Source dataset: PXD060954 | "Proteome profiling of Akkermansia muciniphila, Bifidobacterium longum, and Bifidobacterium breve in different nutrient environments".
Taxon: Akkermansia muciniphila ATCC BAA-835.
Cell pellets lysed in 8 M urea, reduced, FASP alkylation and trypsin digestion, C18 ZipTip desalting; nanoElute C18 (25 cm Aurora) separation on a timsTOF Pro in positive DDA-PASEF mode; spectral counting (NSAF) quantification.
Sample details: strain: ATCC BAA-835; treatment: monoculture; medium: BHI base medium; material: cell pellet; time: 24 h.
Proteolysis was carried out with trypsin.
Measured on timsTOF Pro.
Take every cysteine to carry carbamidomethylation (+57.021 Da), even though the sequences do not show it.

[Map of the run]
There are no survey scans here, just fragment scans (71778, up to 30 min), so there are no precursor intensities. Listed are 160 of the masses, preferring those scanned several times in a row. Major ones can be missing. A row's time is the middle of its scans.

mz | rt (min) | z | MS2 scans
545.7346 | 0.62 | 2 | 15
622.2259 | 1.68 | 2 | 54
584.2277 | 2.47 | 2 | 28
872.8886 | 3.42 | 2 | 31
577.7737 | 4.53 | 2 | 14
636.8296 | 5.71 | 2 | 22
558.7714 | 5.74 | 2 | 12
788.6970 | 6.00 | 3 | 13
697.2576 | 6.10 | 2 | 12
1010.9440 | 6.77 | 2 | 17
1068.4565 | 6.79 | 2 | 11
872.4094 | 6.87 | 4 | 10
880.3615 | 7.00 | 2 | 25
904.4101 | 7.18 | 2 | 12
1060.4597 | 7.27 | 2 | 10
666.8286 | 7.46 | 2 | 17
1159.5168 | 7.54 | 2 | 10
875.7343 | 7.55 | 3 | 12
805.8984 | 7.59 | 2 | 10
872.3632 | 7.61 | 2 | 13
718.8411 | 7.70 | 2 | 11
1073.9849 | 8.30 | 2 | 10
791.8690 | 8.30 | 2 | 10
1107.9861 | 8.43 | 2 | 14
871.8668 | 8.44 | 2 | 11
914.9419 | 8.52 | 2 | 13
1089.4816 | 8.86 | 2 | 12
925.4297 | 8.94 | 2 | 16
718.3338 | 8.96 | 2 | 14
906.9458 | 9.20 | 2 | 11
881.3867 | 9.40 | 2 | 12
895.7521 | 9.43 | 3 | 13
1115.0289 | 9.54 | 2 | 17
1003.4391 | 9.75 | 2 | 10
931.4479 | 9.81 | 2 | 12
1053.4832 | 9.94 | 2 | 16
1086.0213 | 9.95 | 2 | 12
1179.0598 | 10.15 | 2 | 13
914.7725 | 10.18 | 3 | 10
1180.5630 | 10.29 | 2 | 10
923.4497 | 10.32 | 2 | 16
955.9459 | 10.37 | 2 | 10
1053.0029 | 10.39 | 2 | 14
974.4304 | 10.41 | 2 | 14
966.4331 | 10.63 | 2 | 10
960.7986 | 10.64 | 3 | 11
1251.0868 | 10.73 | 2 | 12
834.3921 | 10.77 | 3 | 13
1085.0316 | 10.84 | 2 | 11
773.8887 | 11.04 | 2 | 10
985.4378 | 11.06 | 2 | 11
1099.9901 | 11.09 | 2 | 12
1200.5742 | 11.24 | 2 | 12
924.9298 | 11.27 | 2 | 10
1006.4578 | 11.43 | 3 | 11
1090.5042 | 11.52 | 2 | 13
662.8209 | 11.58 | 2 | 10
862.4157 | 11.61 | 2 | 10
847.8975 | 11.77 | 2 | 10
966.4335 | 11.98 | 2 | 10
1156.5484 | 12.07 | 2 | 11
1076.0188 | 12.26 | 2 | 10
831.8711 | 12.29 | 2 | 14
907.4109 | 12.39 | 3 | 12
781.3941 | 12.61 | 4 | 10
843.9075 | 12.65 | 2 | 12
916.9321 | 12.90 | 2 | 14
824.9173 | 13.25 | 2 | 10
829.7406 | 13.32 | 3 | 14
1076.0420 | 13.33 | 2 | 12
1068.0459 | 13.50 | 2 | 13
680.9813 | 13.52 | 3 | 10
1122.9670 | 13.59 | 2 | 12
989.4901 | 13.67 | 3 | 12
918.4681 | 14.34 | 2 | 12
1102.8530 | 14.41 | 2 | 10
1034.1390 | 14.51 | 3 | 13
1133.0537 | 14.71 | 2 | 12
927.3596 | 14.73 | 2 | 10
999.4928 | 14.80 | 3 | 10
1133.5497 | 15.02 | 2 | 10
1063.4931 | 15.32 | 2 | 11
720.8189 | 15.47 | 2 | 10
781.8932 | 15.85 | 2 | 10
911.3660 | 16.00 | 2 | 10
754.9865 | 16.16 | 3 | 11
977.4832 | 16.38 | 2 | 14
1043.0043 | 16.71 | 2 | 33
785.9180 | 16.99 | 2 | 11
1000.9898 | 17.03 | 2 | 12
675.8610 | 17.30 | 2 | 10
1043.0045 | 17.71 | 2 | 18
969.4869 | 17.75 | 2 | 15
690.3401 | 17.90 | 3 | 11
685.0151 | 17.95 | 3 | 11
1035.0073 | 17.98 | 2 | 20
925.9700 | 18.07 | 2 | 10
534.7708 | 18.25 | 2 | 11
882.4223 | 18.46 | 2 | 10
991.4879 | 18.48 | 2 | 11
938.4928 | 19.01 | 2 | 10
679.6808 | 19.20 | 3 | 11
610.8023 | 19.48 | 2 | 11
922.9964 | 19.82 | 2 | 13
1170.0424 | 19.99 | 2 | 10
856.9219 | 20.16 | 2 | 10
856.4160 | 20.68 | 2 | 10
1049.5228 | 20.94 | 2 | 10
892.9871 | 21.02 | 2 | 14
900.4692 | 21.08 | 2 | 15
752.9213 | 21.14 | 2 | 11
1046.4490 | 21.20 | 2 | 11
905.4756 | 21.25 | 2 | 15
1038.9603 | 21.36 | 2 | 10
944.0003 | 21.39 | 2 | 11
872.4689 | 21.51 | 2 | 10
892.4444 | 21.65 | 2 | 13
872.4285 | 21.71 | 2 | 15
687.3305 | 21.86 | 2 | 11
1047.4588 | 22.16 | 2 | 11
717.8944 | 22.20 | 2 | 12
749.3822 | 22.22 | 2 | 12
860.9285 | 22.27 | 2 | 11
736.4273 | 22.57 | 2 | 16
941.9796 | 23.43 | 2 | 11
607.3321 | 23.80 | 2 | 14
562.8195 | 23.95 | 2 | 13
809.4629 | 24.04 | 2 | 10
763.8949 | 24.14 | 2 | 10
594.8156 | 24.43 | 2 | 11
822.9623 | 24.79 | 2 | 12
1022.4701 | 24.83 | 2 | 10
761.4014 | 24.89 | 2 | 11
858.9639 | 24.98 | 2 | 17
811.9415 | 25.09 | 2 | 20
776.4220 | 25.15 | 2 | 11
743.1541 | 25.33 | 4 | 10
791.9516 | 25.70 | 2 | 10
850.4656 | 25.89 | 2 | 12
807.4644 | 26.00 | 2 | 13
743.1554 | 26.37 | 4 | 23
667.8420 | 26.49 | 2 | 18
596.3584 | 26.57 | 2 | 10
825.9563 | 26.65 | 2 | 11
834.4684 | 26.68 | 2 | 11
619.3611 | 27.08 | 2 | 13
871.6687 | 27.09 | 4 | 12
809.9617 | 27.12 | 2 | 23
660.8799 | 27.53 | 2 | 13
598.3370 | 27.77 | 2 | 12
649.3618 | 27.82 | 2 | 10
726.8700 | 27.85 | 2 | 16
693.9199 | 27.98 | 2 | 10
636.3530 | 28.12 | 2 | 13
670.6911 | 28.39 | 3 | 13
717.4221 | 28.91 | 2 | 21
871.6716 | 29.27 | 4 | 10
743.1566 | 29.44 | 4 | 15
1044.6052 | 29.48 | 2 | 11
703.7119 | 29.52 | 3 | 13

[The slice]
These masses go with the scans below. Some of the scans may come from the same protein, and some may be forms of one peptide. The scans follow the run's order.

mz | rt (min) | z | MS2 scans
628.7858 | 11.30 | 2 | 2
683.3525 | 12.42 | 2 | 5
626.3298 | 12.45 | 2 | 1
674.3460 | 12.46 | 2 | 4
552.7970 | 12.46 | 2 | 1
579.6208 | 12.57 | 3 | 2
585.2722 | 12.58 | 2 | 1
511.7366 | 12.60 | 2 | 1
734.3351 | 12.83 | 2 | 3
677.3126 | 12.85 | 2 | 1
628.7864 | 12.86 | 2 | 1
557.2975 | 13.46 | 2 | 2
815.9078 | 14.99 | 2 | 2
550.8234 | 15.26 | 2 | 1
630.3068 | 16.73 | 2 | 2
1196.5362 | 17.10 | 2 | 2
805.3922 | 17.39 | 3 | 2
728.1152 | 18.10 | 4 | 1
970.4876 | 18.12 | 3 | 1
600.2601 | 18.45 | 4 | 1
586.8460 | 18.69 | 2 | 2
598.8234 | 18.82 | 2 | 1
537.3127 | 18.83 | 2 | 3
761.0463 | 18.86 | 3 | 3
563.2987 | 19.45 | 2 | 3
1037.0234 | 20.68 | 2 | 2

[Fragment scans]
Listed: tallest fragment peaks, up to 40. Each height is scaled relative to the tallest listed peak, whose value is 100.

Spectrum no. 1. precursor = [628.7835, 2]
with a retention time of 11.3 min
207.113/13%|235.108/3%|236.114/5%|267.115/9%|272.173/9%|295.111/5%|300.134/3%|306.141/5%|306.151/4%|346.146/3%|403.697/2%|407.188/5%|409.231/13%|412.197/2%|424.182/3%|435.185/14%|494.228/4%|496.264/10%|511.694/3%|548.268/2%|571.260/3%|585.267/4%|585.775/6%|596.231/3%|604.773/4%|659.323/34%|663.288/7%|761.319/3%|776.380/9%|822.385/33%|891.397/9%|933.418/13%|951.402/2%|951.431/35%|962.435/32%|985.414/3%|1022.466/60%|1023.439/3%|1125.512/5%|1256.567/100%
Assignment: SFAEYYSHPR
How sure: almost certain, 99%
Alternatives: nothing close
From: Catalase (Amuc_2070, B2UPA8)
Peak assignments: 207.11: a2 | 235.11: b2 | 272.17: y2 | 306.14: b3 | 409.23: y3 | 435.19: b4 | 496.26: y4 | 585.27: y9(2+) | 659.32: y5 | 761.32: b6 | 822.39: y6 | 933.42: y7-H2O | 951.43: y7 | 985.41: b8 | 1022.47: y8 | 1256.57: prec

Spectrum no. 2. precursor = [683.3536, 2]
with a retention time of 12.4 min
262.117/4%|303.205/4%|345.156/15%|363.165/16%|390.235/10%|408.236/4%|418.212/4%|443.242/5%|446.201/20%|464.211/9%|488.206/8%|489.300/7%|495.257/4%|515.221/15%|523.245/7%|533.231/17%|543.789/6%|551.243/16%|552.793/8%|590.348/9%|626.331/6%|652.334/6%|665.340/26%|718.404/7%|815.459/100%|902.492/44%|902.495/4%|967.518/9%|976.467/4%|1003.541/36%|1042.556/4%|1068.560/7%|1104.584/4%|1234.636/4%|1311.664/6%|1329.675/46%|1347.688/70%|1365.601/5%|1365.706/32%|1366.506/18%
Assignment: GGFTTSPQTVSGVK
How sure: almost certain, 99%
Alternatives: nothing close
From: Catalase (Amuc_2070, B2UPA8)
Peak assignments: 262.12: b3 | 303.21: y3 | 345.16: b4-H2O | 363.17: b4 | 390.24: y4 | 408.24: y8(2+) | 443.24: y9-NH3(2+) | 446.20: b5-H2O | 464.21: b5 | 489.30: y5 | 523.25: a6 | 533.23: b6-H2O | 543.79: y11-H2O(2+) | 551.24: b6 | 552.79: y11(2+) | 590.35: y6 | 626.33: y12(2+) | 718.40: y7 | 815.46: y8 | 902.50: y9 | 976.47: b10 | 1003.54: y10 | 1104.58: y11 | 1234.64: y12-NH3

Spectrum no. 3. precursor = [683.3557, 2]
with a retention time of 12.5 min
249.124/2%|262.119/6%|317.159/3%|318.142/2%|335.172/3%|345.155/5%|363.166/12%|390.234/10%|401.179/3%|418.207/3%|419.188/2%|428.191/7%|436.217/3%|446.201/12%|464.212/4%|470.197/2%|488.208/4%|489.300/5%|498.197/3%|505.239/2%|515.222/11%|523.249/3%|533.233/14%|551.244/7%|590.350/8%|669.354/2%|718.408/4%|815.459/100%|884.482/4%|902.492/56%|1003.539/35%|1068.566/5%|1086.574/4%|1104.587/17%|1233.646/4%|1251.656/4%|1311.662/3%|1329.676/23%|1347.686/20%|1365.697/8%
The same precursor as scan 2 and at about the same time. Shared peaks include scan 2's y4, y5, y6, y7, y8, y9, y10 and y11.
Assignment: GGFTTSPQTVSGVK
How sure: almost certain, 99%
Alternatives: nothing close
From: Catalase (Amuc_2070, B2UPA8)
Peak assignments: 249.12: int. FT | 262.12: b3 | 335.17: a4 | 345.16: b4-H2O | 363.17: b4 | 390.23: y4 | 436.22: a5 | 446.20: b5-H2O | 464.21: b5 | 489.30: y5 | 523.25: a6 | 533.23: b6-H2O | 551.24: b6 | 590.35: y6 | 718.41: y7 | 815.46: y8 | 884.48: y9-H2O | 902.49: y9 | 1003.54: y10 | 1086.57: y11-H2O | 1104.59: y11 | 1233.65: y12-H2O | 1251.66: y12 | 1365.70: prec

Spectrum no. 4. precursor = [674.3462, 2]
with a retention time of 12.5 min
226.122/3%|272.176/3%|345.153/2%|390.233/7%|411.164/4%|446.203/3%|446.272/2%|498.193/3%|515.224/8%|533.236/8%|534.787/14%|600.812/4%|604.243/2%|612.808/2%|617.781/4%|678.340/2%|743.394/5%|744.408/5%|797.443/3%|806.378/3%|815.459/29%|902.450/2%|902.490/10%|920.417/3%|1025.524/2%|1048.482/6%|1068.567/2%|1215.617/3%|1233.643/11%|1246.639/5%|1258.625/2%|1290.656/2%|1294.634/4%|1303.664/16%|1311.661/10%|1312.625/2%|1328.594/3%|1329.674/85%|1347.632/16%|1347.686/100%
Assignment: GGFT[Dehydrated]TSPQTVSGVK
How sure: less likely, 20%
Alternatives: GGFTT[Dehydrated]SPQTVSGVK (less likely, 20%)
The peaks do not settle the modification site.
From: Catalase (Amuc_2070, B2UPA8), if the peptide is right
Peak assignments, assuming the first: 345.15: b4 | 390.23: y4 | 446.20: b5 | 515.22: b6-H2O | 533.24: b6 | 534.79: y11-H2O(2+) | 797.44: y8-H2O | 815.46: y8 | 902.49: y9 | 1068.57: y11-H2O | 1215.62: y12-H2O | 1233.64: y12 | 1290.66: y13 | 1347.69: prec

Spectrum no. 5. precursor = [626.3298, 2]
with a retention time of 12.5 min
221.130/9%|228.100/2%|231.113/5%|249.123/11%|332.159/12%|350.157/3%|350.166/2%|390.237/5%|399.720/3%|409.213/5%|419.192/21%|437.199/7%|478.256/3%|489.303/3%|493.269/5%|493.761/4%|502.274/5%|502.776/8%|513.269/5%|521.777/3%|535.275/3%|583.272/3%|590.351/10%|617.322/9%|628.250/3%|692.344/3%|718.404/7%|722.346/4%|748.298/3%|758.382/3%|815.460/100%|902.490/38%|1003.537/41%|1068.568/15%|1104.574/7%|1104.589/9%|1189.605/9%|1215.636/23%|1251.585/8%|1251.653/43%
Against scan 2, this peptide measures about 114.05 Da lighter. Shared peaks include scan 2's y4, y5, y6, y7, y8, y9, y10 and y11. Shifted by that mass: scan 2's b4 to 249.12 (b2 here), b5 to 350.17 (b3 here), b6 to 437.20 (b4 here).
Assignment: FTTSPQTVSGVK
How sure: almost certain, 99%
Alternatives: nothing close
From: Catalase (Amuc_2070, B2UPA8)
Peak assignments: 221.13: a2 | 231.11: b2-H2O | 249.12: b2 | 332.16: b3-H2O | 350.17: b3 | 390.24: y4 | 399.72: y8-NH3(2+) | 419.19: b4-H2O | 437.20: b4 | 489.30: y5 | 493.27: y10-H2O(2+) | 493.76: y10-NH3(2+) | 502.27: y10(2+) | 513.27: int. PQTVS | 590.35: y6 | 617.32: prec-H2O(2+) | 718.40: y7 | 815.46: y8 | 902.49: y9 | 1003.54: y10 | 1104.59: y11 | 1251.65: prec

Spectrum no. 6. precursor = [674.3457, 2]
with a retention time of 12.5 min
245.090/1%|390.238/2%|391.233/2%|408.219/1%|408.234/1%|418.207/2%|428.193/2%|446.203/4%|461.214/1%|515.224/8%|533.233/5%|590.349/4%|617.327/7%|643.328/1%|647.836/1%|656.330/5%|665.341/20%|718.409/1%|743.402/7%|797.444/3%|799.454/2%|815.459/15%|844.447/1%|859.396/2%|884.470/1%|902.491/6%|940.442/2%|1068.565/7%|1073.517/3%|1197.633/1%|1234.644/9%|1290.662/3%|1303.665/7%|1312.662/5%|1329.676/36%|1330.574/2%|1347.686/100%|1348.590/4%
Assignment: GGFT[Dehydrated]TSPQTVSGVK
How sure: about even, 45%
Alternatives: GGFTT[Dehydrated]SPQTVSGVK (about even, 45%)
The peaks do not settle the modification site.
From: Catalase (Amuc_2070, B2UPA8)
Peak assignments, assuming the first: 390.24: y4 | 408.23: y8(2+) | 418.21: a5 | 428.19: b5-H2O | 446.20: b5 | 515.22: b6-H2O | 533.23: b6 | 590.35: y6 | 617.33: y12(2+) | 665.34: prec-H2O(2+) | 718.41: y7 | 797.44: y8-H2O | 815.46: y8 | 859.40: b9 | 884.47: y9-H2O | 902.49: y9 | 940.44: b10-H2O | 1068.57: y11-H2O | 1290.66: y13 | 1347.69: prec

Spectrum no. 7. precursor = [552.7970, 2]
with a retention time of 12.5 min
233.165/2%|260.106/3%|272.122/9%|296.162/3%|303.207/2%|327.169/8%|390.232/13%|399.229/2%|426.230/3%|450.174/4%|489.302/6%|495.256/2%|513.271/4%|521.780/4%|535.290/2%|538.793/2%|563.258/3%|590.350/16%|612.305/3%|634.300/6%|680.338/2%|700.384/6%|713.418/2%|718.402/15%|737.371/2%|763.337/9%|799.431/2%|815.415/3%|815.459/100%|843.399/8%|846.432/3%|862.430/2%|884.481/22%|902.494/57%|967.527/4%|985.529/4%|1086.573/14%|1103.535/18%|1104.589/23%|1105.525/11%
Against scan 5, this peptide measures about 147.07 Da lighter. Shared peaks include scan 5's y4, y5, y6, y7, y8 and y9.
Assignment: TTSPQTVSGVK
How sure: almost certain, 99%
Alternatives: nothing close
From: Catalase (Amuc_2070, B2UPA8)
Peak assignments: 272.12: b3-H2O | 303.21: y3 | 390.23: y4 | 399.23: y8-H2O(2+) | 489.30: y5 | 590.35: y6 | 718.40: y7 | 815.46: y8 | 884.48: y9-H2O | 902.49: y9 | 985.53: y10-H2O | 1104.59: prec

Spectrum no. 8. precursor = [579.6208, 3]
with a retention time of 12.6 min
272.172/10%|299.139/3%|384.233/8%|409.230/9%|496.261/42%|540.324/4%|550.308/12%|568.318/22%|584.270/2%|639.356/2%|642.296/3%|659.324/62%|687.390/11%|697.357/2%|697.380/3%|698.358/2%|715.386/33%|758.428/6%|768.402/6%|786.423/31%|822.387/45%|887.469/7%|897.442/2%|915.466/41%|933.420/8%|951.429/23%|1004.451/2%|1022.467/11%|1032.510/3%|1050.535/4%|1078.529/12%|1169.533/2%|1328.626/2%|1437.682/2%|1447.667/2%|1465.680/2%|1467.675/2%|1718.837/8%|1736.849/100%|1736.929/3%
Relative to scan 1, this peptide measures about 480.29 Da heavier. Shared peaks include scan 1's y2, y3, y4, y5, y6, y7 and y8. Shifted by that mass: scan 1's b2 to 715.39 (b6 here), b3 to 786.42 (b7 here), b4 to 915.47 (b8 here), b8 to 1465.68 (b12 here).
Assignment: LRNPSFAEYYSHPR
How sure: almost certain, 99%
Alternatives: nothing close
From: Catalase (Amuc_2070, B2UPA8)
Peak assignments: 272.17: y2 | 384.23: b3 | 409.23: y3 | 496.26: y4 | 540.32: a5 | 550.31: b5-H2O | 568.32: b5 | 642.30: y5-NH3 | 659.32: y5 | 687.39: a6 | 697.38: b6-H2O | 698.36: b6-NH3 | 715.39: b6 | 758.43: a7 | 786.42: b7 | 822.39: y6 | 887.47: a8 | 915.47: b8 | 933.42: y7-H2O | 951.43: y7 | 1004.45: y8-H2O | 1022.47: y8 | 1050.54: a9 | 1078.53: b9 | 1169.53: y9 | 1328.63: b11 | 1437.68: a12 | 1447.67: b12-H2O | 1465.68: b12 | 1736.85: prec

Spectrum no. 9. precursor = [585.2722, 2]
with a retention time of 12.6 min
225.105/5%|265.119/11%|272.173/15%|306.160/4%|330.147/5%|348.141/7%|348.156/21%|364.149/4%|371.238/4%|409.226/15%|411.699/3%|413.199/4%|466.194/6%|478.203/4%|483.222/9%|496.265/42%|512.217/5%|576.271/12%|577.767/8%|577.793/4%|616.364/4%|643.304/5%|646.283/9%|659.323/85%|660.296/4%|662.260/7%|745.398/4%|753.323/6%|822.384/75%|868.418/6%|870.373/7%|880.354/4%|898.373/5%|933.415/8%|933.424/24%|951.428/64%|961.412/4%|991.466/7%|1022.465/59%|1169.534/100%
Relative to scan 1, this peptide measures about 87.02 Da lighter. Shared peaks include scan 1's y2, y3, y4, y5, y6, y7 and y8. Moved by the same mass: that scan's b4 to 348.16 (b3 here), b8 to 898.37 (b7 here).
Assignment: FAEYYSHPR
How sure: almost certain, 99%
Alternatives: nothing close
From: Catalase (Amuc_2070, B2UPA8)
Peak assignments: 272.17: y2 | 330.15: b3-H2O | 348.16: b3 | 364.15: int. AEY | 409.23: y3 | 411.70: y6(2+) | 496.27: y4 | 576.27: prec-H2O(2+) | 659.32: y5 | 822.38: y6 | 870.37: a7 | 880.35: b7-H2O | 898.37: b7 | 933.42: y7-H2O | 951.43: y7 | 1022.47: y8 | 1169.53: prec

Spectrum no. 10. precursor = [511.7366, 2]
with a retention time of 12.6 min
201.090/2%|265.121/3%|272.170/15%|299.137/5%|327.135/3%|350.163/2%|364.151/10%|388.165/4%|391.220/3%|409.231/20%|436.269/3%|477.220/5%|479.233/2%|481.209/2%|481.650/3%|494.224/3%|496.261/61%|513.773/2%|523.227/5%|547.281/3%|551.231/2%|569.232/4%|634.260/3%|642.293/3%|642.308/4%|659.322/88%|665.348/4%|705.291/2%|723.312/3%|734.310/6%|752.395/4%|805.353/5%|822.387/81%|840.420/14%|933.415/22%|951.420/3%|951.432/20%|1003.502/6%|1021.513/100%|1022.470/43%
Against scan 9, the neutral mass is about 147.07 Da lighter. The peaks in common include that scan's y2, y3, y4, y5, y6 and y7. Moved by the same mass: that scan's b3 to 201.09 (b2 here).
Assignment: AEYYSHPR
How sure: almost certain, 99%
Alternatives: nothing close
From: Catalase (Amuc_2070, B2UPA8)
Peak assignments: 201.09: b2 | 272.17: y2 | 299.14: int. YY-CO | 327.14: int. YY | 364.15: b3 | 391.22: y3-H2O | 409.23: y3 | 479.23: y4-NH3 | 496.26: y4 | 642.29: y5-NH3 | 659.32: y5 | 805.35: y6-NH3 | 822.39: y6 | 933.42: y7-H2O | 951.43: y7 | 1022.47: prec

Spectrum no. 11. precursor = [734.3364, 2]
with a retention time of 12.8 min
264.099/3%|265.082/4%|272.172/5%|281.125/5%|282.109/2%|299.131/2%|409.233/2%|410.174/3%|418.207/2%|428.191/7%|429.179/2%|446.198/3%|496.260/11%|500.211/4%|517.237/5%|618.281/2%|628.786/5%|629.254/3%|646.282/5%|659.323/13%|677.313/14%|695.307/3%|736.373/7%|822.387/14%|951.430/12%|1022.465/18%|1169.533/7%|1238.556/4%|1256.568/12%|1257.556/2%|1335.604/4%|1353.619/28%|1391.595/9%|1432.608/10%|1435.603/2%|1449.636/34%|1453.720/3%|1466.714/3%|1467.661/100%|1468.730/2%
Compared with scan 1, this peptide measures about 211.11 Da heavier. Shared peaks include scan 1's y2, y3, y4, y5, y6, y7 and y8. Shifted by that mass: that scan's b3 to 517.24 (b5 here), b4 to 646.28 (b6 here).
Assignment: NPSFAEYYSHPR
How sure: almost certain, 99%
Alternatives: nothing close
From: Catalase (Amuc_2070, B2UPA8)
Peak assignments: 272.17: y2 | 281.13: b3-H2O | 282.11: b3-NH3 | 299.13: b3 | 409.23: y3 | 418.21: a4 | 428.19: b4-H2O | 429.18: b4-NH3 | 446.20: b4 | 496.26: y4 | 500.21: b5-NH3 | 517.24: b5 | 628.79: y10(2+) | 629.25: b6-NH3 | 646.28: b6 | 659.32: y5 | 677.31: y11(2+) | 695.31: int. PSFAEY | 822.39: y6 | 951.43: y7 | 1022.47: y8 | 1169.53: y9 | 1238.56: y10-H2O | 1256.57: y10 | 1335.60: y11-H2O | 1353.62: y11 | 1467.66: prec

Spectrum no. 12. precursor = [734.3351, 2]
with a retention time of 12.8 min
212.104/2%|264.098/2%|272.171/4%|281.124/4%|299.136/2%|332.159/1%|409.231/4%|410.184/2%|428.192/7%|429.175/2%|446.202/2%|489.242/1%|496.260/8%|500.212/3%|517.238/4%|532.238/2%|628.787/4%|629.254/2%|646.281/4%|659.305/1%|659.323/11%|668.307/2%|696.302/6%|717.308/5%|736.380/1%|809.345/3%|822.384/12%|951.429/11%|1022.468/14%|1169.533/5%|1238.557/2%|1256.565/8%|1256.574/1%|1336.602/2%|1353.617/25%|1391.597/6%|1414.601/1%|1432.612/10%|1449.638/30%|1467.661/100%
The same precursor as scan 11 and at about the same time. Recurring here: that scan's y5, y6, y7, y8, y9, y10, y10(2+) and y11.
Assignment: NPSFAEYYSHPR
How sure: almost certain, 99%
Alternatives: nothing close
From: Catalase (Amuc_2070, B2UPA8)
Peak assignments: 212.10: b2 | 272.17: y2 | 281.12: b3-H2O | 299.14: b3 | 332.16: int. PSF | 409.23: y3 | 428.19: b4-H2O | 429.18: b4-NH3 | 446.20: b4 | 489.24: a5 | 496.26: y4 | 500.21: b5-NH3 | 517.24: b5 | 532.24: int. PSFAE | 628.79: y10(2+) | 629.25: b6-NH3 | 646.28: b6 | 659.32: y5 | 668.31: y11-H2O(2+) | 809.35: b7 | 822.38: y6 | 951.43: y7 | 1022.47: y8 | 1169.53: y9 | 1238.56: y10-H2O | 1256.57: y10 | 1336.60: y11-NH3 | 1353.62: y11 | 1467.66: prec

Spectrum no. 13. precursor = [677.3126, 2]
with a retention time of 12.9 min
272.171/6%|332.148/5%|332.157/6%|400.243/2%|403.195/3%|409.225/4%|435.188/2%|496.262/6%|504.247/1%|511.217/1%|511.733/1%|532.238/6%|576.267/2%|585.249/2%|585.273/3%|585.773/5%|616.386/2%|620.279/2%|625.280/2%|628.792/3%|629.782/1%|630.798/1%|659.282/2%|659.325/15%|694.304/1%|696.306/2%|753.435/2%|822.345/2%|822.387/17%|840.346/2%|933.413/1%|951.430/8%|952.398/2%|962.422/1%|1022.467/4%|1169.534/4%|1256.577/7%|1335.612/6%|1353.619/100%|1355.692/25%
Relative to scan 1, this peptide measures about 97.06 Da heavier. The peaks in common include scan 1's y2, y3, y4, y5, y6, y7, y8 and y9(2+). Shifted by that mass: that scan's b3 to 403.20 (b4 here), b4 to 532.24 (b5 here).
Assignment: PSFAEYYSHPR
How sure: almost certain, 99%
Alternatives: nothing close
From: Catalase (Amuc_2070, B2UPA8)
Peak assignments: 272.17: y2 | 332.16: b3 | 403.20: b4 | 409.23: y3 | 435.19: int. SFAE | 496.26: y4 | 504.25: a5 | 511.22: int. FAEY | 511.73: y8(2+) | 532.24: b5 | 576.27: y9-H2O(2+) | 585.27: y9(2+) | 585.77: y9(2+) isotope | 620.28: y10-NH3(2+) | 628.79: y10(2+) | 659.33: y5 | 822.39: y6 | 840.35: b7-H2O | 933.41: y7-H2O | 951.43: y7 | 1022.47: y8 | 1169.53: y9 | 1256.58: y10 | 1353.62: prec

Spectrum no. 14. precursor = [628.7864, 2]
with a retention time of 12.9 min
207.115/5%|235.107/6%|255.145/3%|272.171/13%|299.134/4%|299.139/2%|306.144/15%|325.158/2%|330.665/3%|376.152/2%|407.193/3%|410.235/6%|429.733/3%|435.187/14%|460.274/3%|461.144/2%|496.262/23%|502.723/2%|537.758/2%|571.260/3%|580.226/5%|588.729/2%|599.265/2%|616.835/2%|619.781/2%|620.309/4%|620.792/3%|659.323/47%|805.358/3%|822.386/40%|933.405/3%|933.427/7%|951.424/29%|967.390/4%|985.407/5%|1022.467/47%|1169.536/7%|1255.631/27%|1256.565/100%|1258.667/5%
Same precursor as scan 1, but 2 min later. The peaks in common include that scan's b4, b8, y2, y4, y5, y6, y7 and y8.
Assignment: SFAEYYSHPR
How sure: almost certain, 99%
Alternatives: nothing close
From: Catalase (Amuc_2070, B2UPA8)
Peak assignments: 207.12: a2 | 235.11: b2 | 255.15: y2-NH3 | 272.17: y2 | 306.14: b3 | 407.19: a4 | 435.19: b4 | 496.26: y4 | 619.78: prec-H2O(2+) | 659.32: y5 | 805.36: y6-NH3 | 822.39: y6 | 933.43: y7-H2O | 951.42: y7 | 967.39: b8-H2O | 985.41: b8 | 1022.47: y8 | 1169.54: y9 | 1256.57: prec

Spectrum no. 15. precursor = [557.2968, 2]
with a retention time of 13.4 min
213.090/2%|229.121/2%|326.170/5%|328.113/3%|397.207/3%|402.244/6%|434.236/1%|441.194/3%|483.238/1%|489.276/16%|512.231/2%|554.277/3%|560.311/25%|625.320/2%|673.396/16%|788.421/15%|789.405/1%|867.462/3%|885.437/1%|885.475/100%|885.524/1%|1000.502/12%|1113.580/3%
Assignment: IDPDLASGVAR
How sure: almost certain, 99%
Alternatives: nothing close
From: Catalase (Amuc_2070, B2UPA8)
Peak assignments: 229.12: b2 | 326.17: b3 | 328.11: int. DPD | 397.21: int. PDLA | 402.24: y4 | 434.24: y9-H2O(2+) | 441.19: b4 | 489.28: y5 | 554.28: b5 | 560.31: y6 | 625.32: b6 | 673.40: y7 | 788.42: y8 | 867.46: y9-H2O | 885.48: y9 | 1000.50: y10 | 1113.58: prec

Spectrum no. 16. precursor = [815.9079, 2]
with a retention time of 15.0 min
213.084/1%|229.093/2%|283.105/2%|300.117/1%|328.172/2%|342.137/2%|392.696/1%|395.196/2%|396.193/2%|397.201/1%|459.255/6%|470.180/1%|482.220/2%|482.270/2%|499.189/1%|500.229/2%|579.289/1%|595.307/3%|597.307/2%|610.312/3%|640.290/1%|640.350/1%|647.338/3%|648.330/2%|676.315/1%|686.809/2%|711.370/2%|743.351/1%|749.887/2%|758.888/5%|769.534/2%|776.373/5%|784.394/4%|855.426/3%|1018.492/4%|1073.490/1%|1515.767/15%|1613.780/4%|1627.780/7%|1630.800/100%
Assignment: DPSLSLYAHTDGNLK
How sure: almost certain, 99%
Alternatives: nothing close
From: Catalase (Amuc_2070, B2UPA8)
Peak assignments: 213.08: b2 | 300.12: b3 | 392.70: y7(2+) | 395.20: b4-H2O | 482.22: b5-H2O | 500.23: b5 | 595.31: b6-H2O | 647.34: y6 | 749.89: y14-NH3(2+) | 776.37: b7 | 784.39: y7 | 855.43: y8 | 1018.49: y9 | 1515.77: y14 | 1630.80: prec

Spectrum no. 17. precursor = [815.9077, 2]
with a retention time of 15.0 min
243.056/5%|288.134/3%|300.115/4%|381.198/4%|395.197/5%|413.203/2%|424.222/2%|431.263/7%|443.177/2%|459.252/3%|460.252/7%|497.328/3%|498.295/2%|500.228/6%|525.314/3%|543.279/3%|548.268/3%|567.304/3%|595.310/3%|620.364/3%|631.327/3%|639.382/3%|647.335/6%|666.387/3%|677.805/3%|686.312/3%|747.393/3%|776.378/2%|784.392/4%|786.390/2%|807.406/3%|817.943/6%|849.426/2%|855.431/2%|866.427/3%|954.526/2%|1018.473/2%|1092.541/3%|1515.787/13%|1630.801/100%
Same precursor as scan 16 and at about the same time. Shared peaks include that scan's b3, b5, b7, y6, y7, y8 and y14.
Assignment: DPSLSLYAHTDGNLK
How sure: almost certain, 99%
Alternatives: nothing close
From: Catalase (Amuc_2070, B2UPA8)
Peak assignments: 300.12: b3 | 395.20: b4-H2O | 413.20: b4 | 431.26: y4 | 498.30: int. PSLSL | 500.23: b5 | 595.31: b6-H2O | 647.34: y6 | 677.81: b13-NH3(2+) | 686.31: b13(2+) | 776.38: b7 | 784.39: y7 | 807.41: prec-NH3(2+) | 855.43: y8 | 1515.79: y14 | 1630.80: prec

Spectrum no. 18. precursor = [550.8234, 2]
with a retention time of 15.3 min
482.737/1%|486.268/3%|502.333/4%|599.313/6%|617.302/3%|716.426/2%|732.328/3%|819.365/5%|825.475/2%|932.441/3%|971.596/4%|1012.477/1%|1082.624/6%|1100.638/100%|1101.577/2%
Assignment: ERVVDLLTR
How sure: highly likely, 90%
Alternatives: nothing close
From: Catalase (Amuc_2070, B2UPA8)
Peak assignments: 502.33: y4 | 599.31: b5 | 716.43: y6 | 825.48: b7 | 971.60: y8 | 1100.64: prec

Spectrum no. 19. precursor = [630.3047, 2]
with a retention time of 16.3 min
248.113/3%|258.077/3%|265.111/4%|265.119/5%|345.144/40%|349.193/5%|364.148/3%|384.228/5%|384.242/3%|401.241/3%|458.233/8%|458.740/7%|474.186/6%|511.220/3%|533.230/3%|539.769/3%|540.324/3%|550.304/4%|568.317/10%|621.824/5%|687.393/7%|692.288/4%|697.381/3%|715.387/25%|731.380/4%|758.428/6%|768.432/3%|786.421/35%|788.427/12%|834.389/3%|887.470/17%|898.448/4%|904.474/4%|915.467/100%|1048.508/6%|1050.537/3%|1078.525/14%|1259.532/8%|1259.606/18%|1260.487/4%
Compared with scan 8, this peptide measures about 477.25 Da lighter. Shared peaks include that scan's b3, b5, b6, b7, b8 and b9. Shifted by that mass: scan 8's y6 to 345.14 (y2 here), y7 to 474.19 (y3 here), y9 to 692.29 (y5 here).
Assignment: LRNPSFAEYY
How sure: almost certain, 99%
Alternatives: nothing close
From: Catalase (Amuc_2070, B2UPA8)
Peak assignments: 345.14: y2 | 349.19: b6-H2O(2+) | 364.15: int. AEY | 384.24: b3 | 458.23: b8(2+) | 474.19: y3 | 511.22: int. FAEY | 539.77: b9(2+) | 540.32: a5 | 550.30: b5-H2O | 568.32: b5 | 687.39: a6 | 692.29: y5 | 697.38: b6-H2O | 715.39: b6 | 758.43: a7 | 786.42: b7 | 887.47: a8 | 898.45: b8-NH3 | 915.47: b8 | 1050.54: a9 | 1078.53: b9 | 1259.61: prec

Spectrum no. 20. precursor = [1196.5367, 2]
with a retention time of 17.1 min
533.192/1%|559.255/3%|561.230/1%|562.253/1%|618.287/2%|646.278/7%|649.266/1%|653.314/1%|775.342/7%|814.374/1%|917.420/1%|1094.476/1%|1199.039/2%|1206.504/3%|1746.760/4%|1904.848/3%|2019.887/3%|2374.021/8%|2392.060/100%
Assignment: MQIDASPANYDPNSIGNNW[Dioxidation]PR
How sure: less likely, 35%
Alternatives: nothing close
From: Catalase (Amuc_2070, B2UPA8), if the peptide is right
Peak assignments: 559.26: b5 | 561.23: int. PANYD | 618.29: a6 | 646.28: b6 | 775.34: y6 | 814.37: b8 | 917.42: y16(2+) | 1206.50: b11 | 1746.76: y15 | 1904.85: y17 | 2019.89: y18 | 2392.06: prec

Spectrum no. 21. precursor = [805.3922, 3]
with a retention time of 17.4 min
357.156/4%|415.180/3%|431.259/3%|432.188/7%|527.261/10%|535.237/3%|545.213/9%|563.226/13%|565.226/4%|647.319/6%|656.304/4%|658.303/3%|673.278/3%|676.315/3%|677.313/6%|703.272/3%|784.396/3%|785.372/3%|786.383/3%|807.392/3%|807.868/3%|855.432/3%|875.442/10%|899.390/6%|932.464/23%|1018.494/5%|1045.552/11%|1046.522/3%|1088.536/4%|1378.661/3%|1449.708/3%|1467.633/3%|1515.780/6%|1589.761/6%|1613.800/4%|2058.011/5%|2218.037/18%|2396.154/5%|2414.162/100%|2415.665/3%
Relative to scan 16, the neutral mass is about 783.35 Da heavier. Recurring here: that scan's y7, y8, y9 and y14.
Assignment: PVCGLEQDPSLSLYAHTDGNLK
How sure: highly likely, 90%
Alternatives: nothing close
From: Catalase (Amuc_2070, B2UPA8)
Peak assignments: 357.16: b3 | 431.26: y4 | 527.26: b5 | 656.30: b6 | 784.40: y7 | 807.39: y15-NH3(2+) | 855.43: y8 | 899.39: b8 | 1018.49: y9 | 1378.66: b13-H2O | 1515.78: y14 | 1613.80: y15-NH3 | 2058.01: y19 | 2218.04: y20 | 2414.16: prec

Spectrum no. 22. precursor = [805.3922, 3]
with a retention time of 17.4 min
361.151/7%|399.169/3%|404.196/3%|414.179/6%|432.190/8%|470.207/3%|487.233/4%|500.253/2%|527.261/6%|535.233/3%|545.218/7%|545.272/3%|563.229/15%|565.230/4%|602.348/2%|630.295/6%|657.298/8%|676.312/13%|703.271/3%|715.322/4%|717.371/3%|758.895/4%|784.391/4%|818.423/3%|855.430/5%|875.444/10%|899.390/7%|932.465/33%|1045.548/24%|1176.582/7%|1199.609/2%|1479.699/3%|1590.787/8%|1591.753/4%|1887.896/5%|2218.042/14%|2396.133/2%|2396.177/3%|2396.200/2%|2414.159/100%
The same precursor as scan 21 and at about the same time. Recurring here: scan 21's b5, b8, y7, y8 and y20.
Assignment: PVCGLEQDPSLSLYAHTDGNLK
How sure: highly likely, 90%
Alternatives: nothing close
From: Catalase (Amuc_2070, B2UPA8)
Peak assignments: 414.18: b4 | 527.26: b5 | 784.39: y7 | 855.43: y8 | 899.39: b8 | 1887.90: y17 | 2218.04: y20 | 2414.16: prec

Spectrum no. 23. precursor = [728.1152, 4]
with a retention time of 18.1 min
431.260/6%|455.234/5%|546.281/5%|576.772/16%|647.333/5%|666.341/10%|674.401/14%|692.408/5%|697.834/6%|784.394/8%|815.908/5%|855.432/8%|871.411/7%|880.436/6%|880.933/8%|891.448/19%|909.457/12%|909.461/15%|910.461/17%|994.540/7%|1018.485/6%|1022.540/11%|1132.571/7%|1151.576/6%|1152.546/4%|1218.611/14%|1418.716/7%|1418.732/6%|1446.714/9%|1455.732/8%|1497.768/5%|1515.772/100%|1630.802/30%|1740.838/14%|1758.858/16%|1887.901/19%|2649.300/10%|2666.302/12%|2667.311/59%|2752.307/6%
Compared with scan 21, the neutral mass is about 495.28 Da heavier. Shared peaks include scan 21's y4, y7, y8, y9 and y14. Shifted by that mass: that scan's b5 to 1022.54 (b9 here), b6 to 1151.58 (b10 here).
Assignment: ELPRPVCGLEQDPSLSLYAHTDGNLK
How sure: almost certain, 99%
Alternatives: nothing close
From: Catalase (Amuc_2070, B2UPA8)
Peak assignments: 431.26: y4 | 455.23: b8(2+) | 546.28: y5 | 647.33: y6 | 666.34: y12(2+) | 674.40: b6-H2O | 692.41: b6 | 697.83: b12(2+) | 784.39: y7 | 815.91: y15(2+) | 855.43: y8 | 871.41: y16-NH3(2+) | 880.93: b16-H2O(2+) | 891.45: b8-H2O | 909.46: b8 | 910.46: b8 isotope | 1018.49: y9 | 1022.54: b9 | 1151.58: b10 | 1218.61: y11 | 1418.73: y13 | 1497.77: y14-H2O | 1515.77: y14 | 1630.80: y15 | 1740.84: y16-H2O | 1758.86: y16 | 1887.90: y17 | 2649.30: y24-H2O | 2667.31: y24

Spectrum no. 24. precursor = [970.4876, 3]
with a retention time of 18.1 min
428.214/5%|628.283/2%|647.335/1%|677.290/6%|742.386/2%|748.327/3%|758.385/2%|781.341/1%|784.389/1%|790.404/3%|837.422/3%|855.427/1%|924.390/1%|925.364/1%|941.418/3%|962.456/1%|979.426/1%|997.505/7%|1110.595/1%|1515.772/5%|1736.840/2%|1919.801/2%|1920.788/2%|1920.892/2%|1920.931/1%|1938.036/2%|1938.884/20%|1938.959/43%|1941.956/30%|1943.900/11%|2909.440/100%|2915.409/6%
Same neutral mass as scan 23, in a different charge state and at about the same time. The peaks in common include that scan's y6, y7, y8 and y14.
Assignment: ELPRPVCGLEQDPSLSLYAHTDGNLK
How sure: about even, 60%
Alternatives: nothing close
From: Catalase (Amuc_2070, B2UPA8), if the peptide is right
Peak assignments: 428.21: y8(2+) | 647.34: y6 | 758.39: y14(2+) | 784.39: y7 | 837.42: y8-H2O | 855.43: y8 | 1515.77: y14 | 2909.44: prec

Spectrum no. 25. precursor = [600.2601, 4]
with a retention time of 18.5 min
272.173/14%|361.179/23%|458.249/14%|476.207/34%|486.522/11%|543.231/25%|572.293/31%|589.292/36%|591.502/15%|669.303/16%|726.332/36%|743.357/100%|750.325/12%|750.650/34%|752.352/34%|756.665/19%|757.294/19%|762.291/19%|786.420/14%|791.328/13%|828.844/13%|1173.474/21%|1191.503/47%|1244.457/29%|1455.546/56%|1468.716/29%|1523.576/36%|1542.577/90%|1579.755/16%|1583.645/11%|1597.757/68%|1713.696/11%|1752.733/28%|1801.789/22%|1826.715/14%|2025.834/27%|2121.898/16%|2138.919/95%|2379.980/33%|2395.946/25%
Assignment: MQIDASPANYDPNSIGNNWPR and a potassium ion in place of a proton (+37.956 Da), position not fixed by the fragments
How sure: highly likely, 90%
Alternatives: nothing close
From: Catalase (Amuc_2070, B2UPA8)
Peak assignments: 272.17: y2 | 458.25: y3 | 572.29: y4 | 669.30: y5-NH3 | 726.33: y6-NH3 | 743.36: y6 | 1244.46: b11 | 1455.55: b13 | 1542.58: b14 | 1752.73: y15 | 1826.72: b17 | 2025.83: y18 | 2121.90: y19-NH3 | 2138.92: y19

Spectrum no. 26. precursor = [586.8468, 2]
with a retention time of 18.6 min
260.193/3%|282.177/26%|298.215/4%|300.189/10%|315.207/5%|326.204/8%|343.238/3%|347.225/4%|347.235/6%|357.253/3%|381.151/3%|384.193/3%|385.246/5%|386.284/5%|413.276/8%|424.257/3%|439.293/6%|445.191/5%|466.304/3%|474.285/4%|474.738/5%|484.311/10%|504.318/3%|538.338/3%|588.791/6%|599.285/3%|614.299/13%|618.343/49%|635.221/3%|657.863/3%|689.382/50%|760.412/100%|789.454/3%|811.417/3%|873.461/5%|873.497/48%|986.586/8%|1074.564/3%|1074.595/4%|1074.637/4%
Assignment: VSLLAADGVSLK
How sure: almost certain, 99%
Alternatives: nothing close
From: Catalase (Amuc_2070, B2UPA8)
Peak assignments: 260.19: y2 | 282.18: b3-H2O | 300.19: b3 | 347.23: y3 | 413.28: b4 | 466.30: b5-H2O | 484.31: b5 | 618.34: y6 | 689.38: y7 | 760.41: y8 | 873.50: y9 | 986.59: y10

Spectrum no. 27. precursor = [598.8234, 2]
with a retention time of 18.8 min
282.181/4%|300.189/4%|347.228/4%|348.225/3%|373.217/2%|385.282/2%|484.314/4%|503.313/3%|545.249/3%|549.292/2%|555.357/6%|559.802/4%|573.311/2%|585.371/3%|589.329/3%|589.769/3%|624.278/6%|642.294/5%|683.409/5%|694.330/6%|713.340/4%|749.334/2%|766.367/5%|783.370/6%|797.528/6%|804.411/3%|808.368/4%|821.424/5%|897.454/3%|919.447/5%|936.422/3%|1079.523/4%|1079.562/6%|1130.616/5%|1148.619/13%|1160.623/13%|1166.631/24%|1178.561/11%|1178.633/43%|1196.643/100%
Against scan 26, the neutral mass is about 23.95 Da heavier. Shared peaks include scan 26's b3, b5 and y3. Shifted by that mass: scan 26's y6 to 642.29, y7 to 713.34, y9 to 897.45.
Assignment: VSLLAADGVSLK with an aluminium ion in place of three protons (+23.958 Da); the site is not settled
How sure: highly likely, 90%
Alternatives: nothing close
From: Catalase (Amuc_2070, B2UPA8)
Peak assignments: 282.18: b3-H2O | 300.19: b3 | 347.23: y3 | 484.31: b5 | 503.31: y5 | 549.29: y11(2+) | 555.36: b6 | 624.28: y6-H2O | 642.29: y6 | 694.33: b7 | 713.34: y7 | 766.37: y8-H2O | 897.45: y9 | 919.45: b10-H2O | 1079.56: y11-H2O | 1196.64: prec

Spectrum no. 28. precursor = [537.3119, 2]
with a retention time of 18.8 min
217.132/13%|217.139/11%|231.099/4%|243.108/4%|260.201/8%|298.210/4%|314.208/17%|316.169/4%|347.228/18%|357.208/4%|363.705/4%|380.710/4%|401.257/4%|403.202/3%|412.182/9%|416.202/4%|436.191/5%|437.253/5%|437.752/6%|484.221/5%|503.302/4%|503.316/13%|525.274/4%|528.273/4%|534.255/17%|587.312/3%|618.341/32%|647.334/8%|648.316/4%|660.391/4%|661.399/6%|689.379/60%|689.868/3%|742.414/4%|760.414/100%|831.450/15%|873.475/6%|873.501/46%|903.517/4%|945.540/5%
Relative to scan 26, this peptide measures about 99.07 Da lighter. Shared peaks include that scan's y3, y6, y7, y8 and y9. Shifted by that mass: scan 26's b4 to 314.21 (b3 here).
Assignment: SLLAADGVSLK
How sure: almost certain, 99%
Alternatives: nothing close
From: Catalase (Amuc_2070, B2UPA8)
Peak assignments: 298.21: int. LLA | 314.21: b3 | 347.23: y3 | 380.71: y8(2+) | 437.25: y9(2+) | 503.32: y5 | 618.34: y6 | 689.38: y7 | 742.41: y8-H2O | 760.41: y8 | 873.50: y9

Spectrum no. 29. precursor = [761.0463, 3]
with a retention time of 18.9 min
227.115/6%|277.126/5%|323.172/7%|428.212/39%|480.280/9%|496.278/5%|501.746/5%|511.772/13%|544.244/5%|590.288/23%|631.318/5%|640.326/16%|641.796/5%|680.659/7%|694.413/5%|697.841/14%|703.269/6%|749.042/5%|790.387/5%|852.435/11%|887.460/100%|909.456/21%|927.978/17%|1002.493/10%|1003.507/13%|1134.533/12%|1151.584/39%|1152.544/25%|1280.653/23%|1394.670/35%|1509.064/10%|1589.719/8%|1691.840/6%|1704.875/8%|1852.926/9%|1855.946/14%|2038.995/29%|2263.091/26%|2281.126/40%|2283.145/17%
Relative to scan 23, the neutral mass is about 628.31 Da lighter. The peaks in common include scan 23's b8, b10 and b12(2+). Moved by the same mass, divided by the ion's charge: that scan's y8 to 227.12 (y2 here), y11 to 590.29 (y5 here), y14 to 887.46 (y8 here), y15 to 1002.49 (y9 here), y15(2+) to 501.75 (y9(2+) here).
Assignment: ELPRPVCGLEQDPSLSLYAH
How sure: almost certain, 99%
Alternatives: nothing close
From: Catalase (Amuc_2070, B2UPA8)
Peak assignments: 227.12: y2 | 428.21: int. GLEQ | 501.75: y9(2+) | 511.77: b9(2+) | 590.29: y5 | 631.32: b11-H2O(2+) | 640.33: b11(2+) | 697.84: b12(2+) | 852.44: b7 | 887.46: y8 | 909.46: b8 | 1002.49: y9 | 1151.58: b10 | 1394.67: b12 | 1589.72: y14 | 1691.84: b15 | 2039.00: y18 | 2281.13: prec

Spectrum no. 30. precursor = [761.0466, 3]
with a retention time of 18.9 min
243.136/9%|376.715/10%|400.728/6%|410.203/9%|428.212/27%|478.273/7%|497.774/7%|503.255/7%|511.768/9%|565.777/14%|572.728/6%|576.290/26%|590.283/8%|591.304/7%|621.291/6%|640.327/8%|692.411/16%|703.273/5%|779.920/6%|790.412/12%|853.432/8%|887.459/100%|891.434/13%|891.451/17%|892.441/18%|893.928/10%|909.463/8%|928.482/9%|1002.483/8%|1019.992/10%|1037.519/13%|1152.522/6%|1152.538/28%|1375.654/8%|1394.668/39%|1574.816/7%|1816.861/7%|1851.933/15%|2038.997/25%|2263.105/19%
Same precursor as scan 29 and at about the same time. Recurring here: that scan's b8, b9(2+), b11(2+), b12, y5, y8, y9 and y18.
Assignment: ELPRPVCGLEQDPSLSLYAH
How sure: almost certain, 99%
Alternatives: nothing close
From: Catalase (Amuc_2070, B2UPA8)
Peak assignments: 243.14: b2 | 428.21: int. GLEQ | 478.27: b4-H2O | 503.26: y4 | 511.77: b9(2+) | 565.78: y10(2+) | 576.29: b10(2+) | 590.28: y5 | 621.29: y11-H2O(2+) | 640.33: b11(2+) | 692.41: b6 | 790.41: y7 | 887.46: y8 | 891.45: b8-H2O | 892.44: b8-NH3 | 909.46: b8 | 1002.48: y9 | 1019.99: y18(2+) | 1394.67: b12 | 2039.00: y18

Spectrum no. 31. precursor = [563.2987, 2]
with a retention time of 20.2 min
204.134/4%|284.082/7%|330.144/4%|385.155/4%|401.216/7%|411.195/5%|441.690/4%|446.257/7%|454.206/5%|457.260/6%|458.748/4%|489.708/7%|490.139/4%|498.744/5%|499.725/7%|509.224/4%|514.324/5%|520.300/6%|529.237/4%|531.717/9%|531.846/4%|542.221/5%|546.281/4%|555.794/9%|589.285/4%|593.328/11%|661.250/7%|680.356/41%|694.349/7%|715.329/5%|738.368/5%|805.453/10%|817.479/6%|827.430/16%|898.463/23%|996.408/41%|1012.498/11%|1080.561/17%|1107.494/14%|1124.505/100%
Assignment: INAFSFELGK
How sure: almost certain, 99%
Alternatives: nothing close
From: Catalase (Amuc_2070, B2UPA8)
Peak assignments: 204.13: y2 | 446.26: y4 | 593.33: y5 | 680.36: y6 | 827.43: y7 | 898.46: y8 | 1012.50: y9

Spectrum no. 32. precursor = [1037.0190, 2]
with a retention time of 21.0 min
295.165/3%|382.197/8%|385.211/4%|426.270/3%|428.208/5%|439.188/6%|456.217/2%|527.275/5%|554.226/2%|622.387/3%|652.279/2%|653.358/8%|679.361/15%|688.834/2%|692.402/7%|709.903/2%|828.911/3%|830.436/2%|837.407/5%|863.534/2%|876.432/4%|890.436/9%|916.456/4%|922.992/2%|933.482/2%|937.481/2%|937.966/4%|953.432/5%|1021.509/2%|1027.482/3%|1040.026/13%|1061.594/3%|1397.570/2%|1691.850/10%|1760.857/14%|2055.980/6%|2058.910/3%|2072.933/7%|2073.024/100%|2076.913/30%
Compared with scan 29, this peptide measures about 208.09 Da lighter. The peaks in common include that scan's b15. Moved by the same mass: that scan's y5 to 382.20 (y3 here), y8 to 679.36 (y6 here).
Assignment: ELPRPVCGLEQDPSLSLY
How sure: about even, 60%
Alternatives: nothing close
From: Catalase (Amuc_2070, B2UPA8), if the peptide is right
Peak assignments: 295.17: y2 | 382.20: y3 | 679.36: y6 | 688.83: b12-H2O(2+) | 692.40: b6 | 837.41: b15-H2O(2+) | 937.48: b17-H2O(2+) | 937.97: b17-NH3(2+) | 1691.85: b15 | 1760.86: b16-H2O | 2073.02: prec

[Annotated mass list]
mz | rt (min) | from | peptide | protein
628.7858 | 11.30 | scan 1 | SFAEYYSHPR | Catalase (B2UPA8)
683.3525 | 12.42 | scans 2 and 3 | GGFTTSPQTVSGVK | Catalase (B2UPA8)
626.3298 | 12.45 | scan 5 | FTTSPQTVSGVK | Catalase (B2UPA8)
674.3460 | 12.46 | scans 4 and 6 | GGFT[Dehydrated]TSPQTVSGVK (site uncertain) | Catalase (B2UPA8)
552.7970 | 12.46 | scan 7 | TTSPQTVSGVK | Catalase (B2UPA8)
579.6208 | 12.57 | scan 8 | LRNPSFAEYYSHPR | Catalase (B2UPA8)
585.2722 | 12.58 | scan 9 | FAEYYSHPR | Catalase (B2UPA8)
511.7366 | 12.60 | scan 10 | AEYYSHPR | Catalase (B2UPA8)
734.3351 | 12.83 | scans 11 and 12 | NPSFAEYYSHPR | Catalase (B2UPA8)
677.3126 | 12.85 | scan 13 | PSFAEYYSHPR | Catalase (B2UPA8)
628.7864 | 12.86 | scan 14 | SFAEYYSHPR | Catalase (B2UPA8)
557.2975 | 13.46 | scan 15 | IDPDLASGVAR | Catalase (B2UPA8)
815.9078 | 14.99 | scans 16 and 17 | DPSLSLYAHTDGNLK | Catalase (B2UPA8)
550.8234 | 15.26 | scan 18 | ERVVDLLTR | Catalase (B2UPA8)
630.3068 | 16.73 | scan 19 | LRNPSFAEYY | Catalase (B2UPA8)
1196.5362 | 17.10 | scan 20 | MQIDASPANYDPNSIGNNW[Dioxidation]PR (only a guess) | Catalase (B2UPA8), if the peptide is right
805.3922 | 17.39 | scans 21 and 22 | PVCGLEQDPSLSLYAHTDGNLK | Catalase (B2UPA8)
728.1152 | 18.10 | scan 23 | ELPRPVCGLEQDPSLSLYAHTDGNLK | Catalase (B2UPA8)
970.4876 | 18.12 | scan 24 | ELPRPVCGLEQDPSLSLYAHTDGNLK (uncertain) | Catalase (B2UPA8), if the peptide is right
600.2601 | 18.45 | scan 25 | MQIDASPANYDPNSIGNNWPR and a potassium ion in place of a proton (+37.956 Da), position not fixed by the fragments | Catalase (B2UPA8)
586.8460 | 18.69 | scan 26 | VSLLAADGVSLK | Catalase (B2UPA8)
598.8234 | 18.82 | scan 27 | VSLLAADGVSLK + an aluminium ion in place of three protons (+23.958 Da) (site open) | Catalase (B2UPA8)
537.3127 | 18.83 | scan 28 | SLLAADGVSLK | Catalase (B2UPA8)
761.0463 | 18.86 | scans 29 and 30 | ELPRPVCGLEQDPSLSLYAH | Catalase (B2UPA8)
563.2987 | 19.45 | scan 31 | INAFSFELGK | Catalase (B2UPA8)
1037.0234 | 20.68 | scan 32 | ELPRPVCGLEQDPSLSLY (uncertain) | Catalase (B2UPA8), if the peptide is right

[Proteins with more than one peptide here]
- Scans 1, 2, 3, 5, 6, 7, 8, 9, 10, 11, 12, 13, 14, 15, 16, 17, 18, 19, 21, 22, 23, 25, 26, 27, 28, 29, 30 and 31: 20 peptides of Catalase (Amuc_2070, B2UPA8). These scans cover residues 449-469, 476-489, 492-505, 520-529, 537-556, 570-595 and 599-610 of its 751 residues. Scans 4, 20, 24 and 32 may belong here too.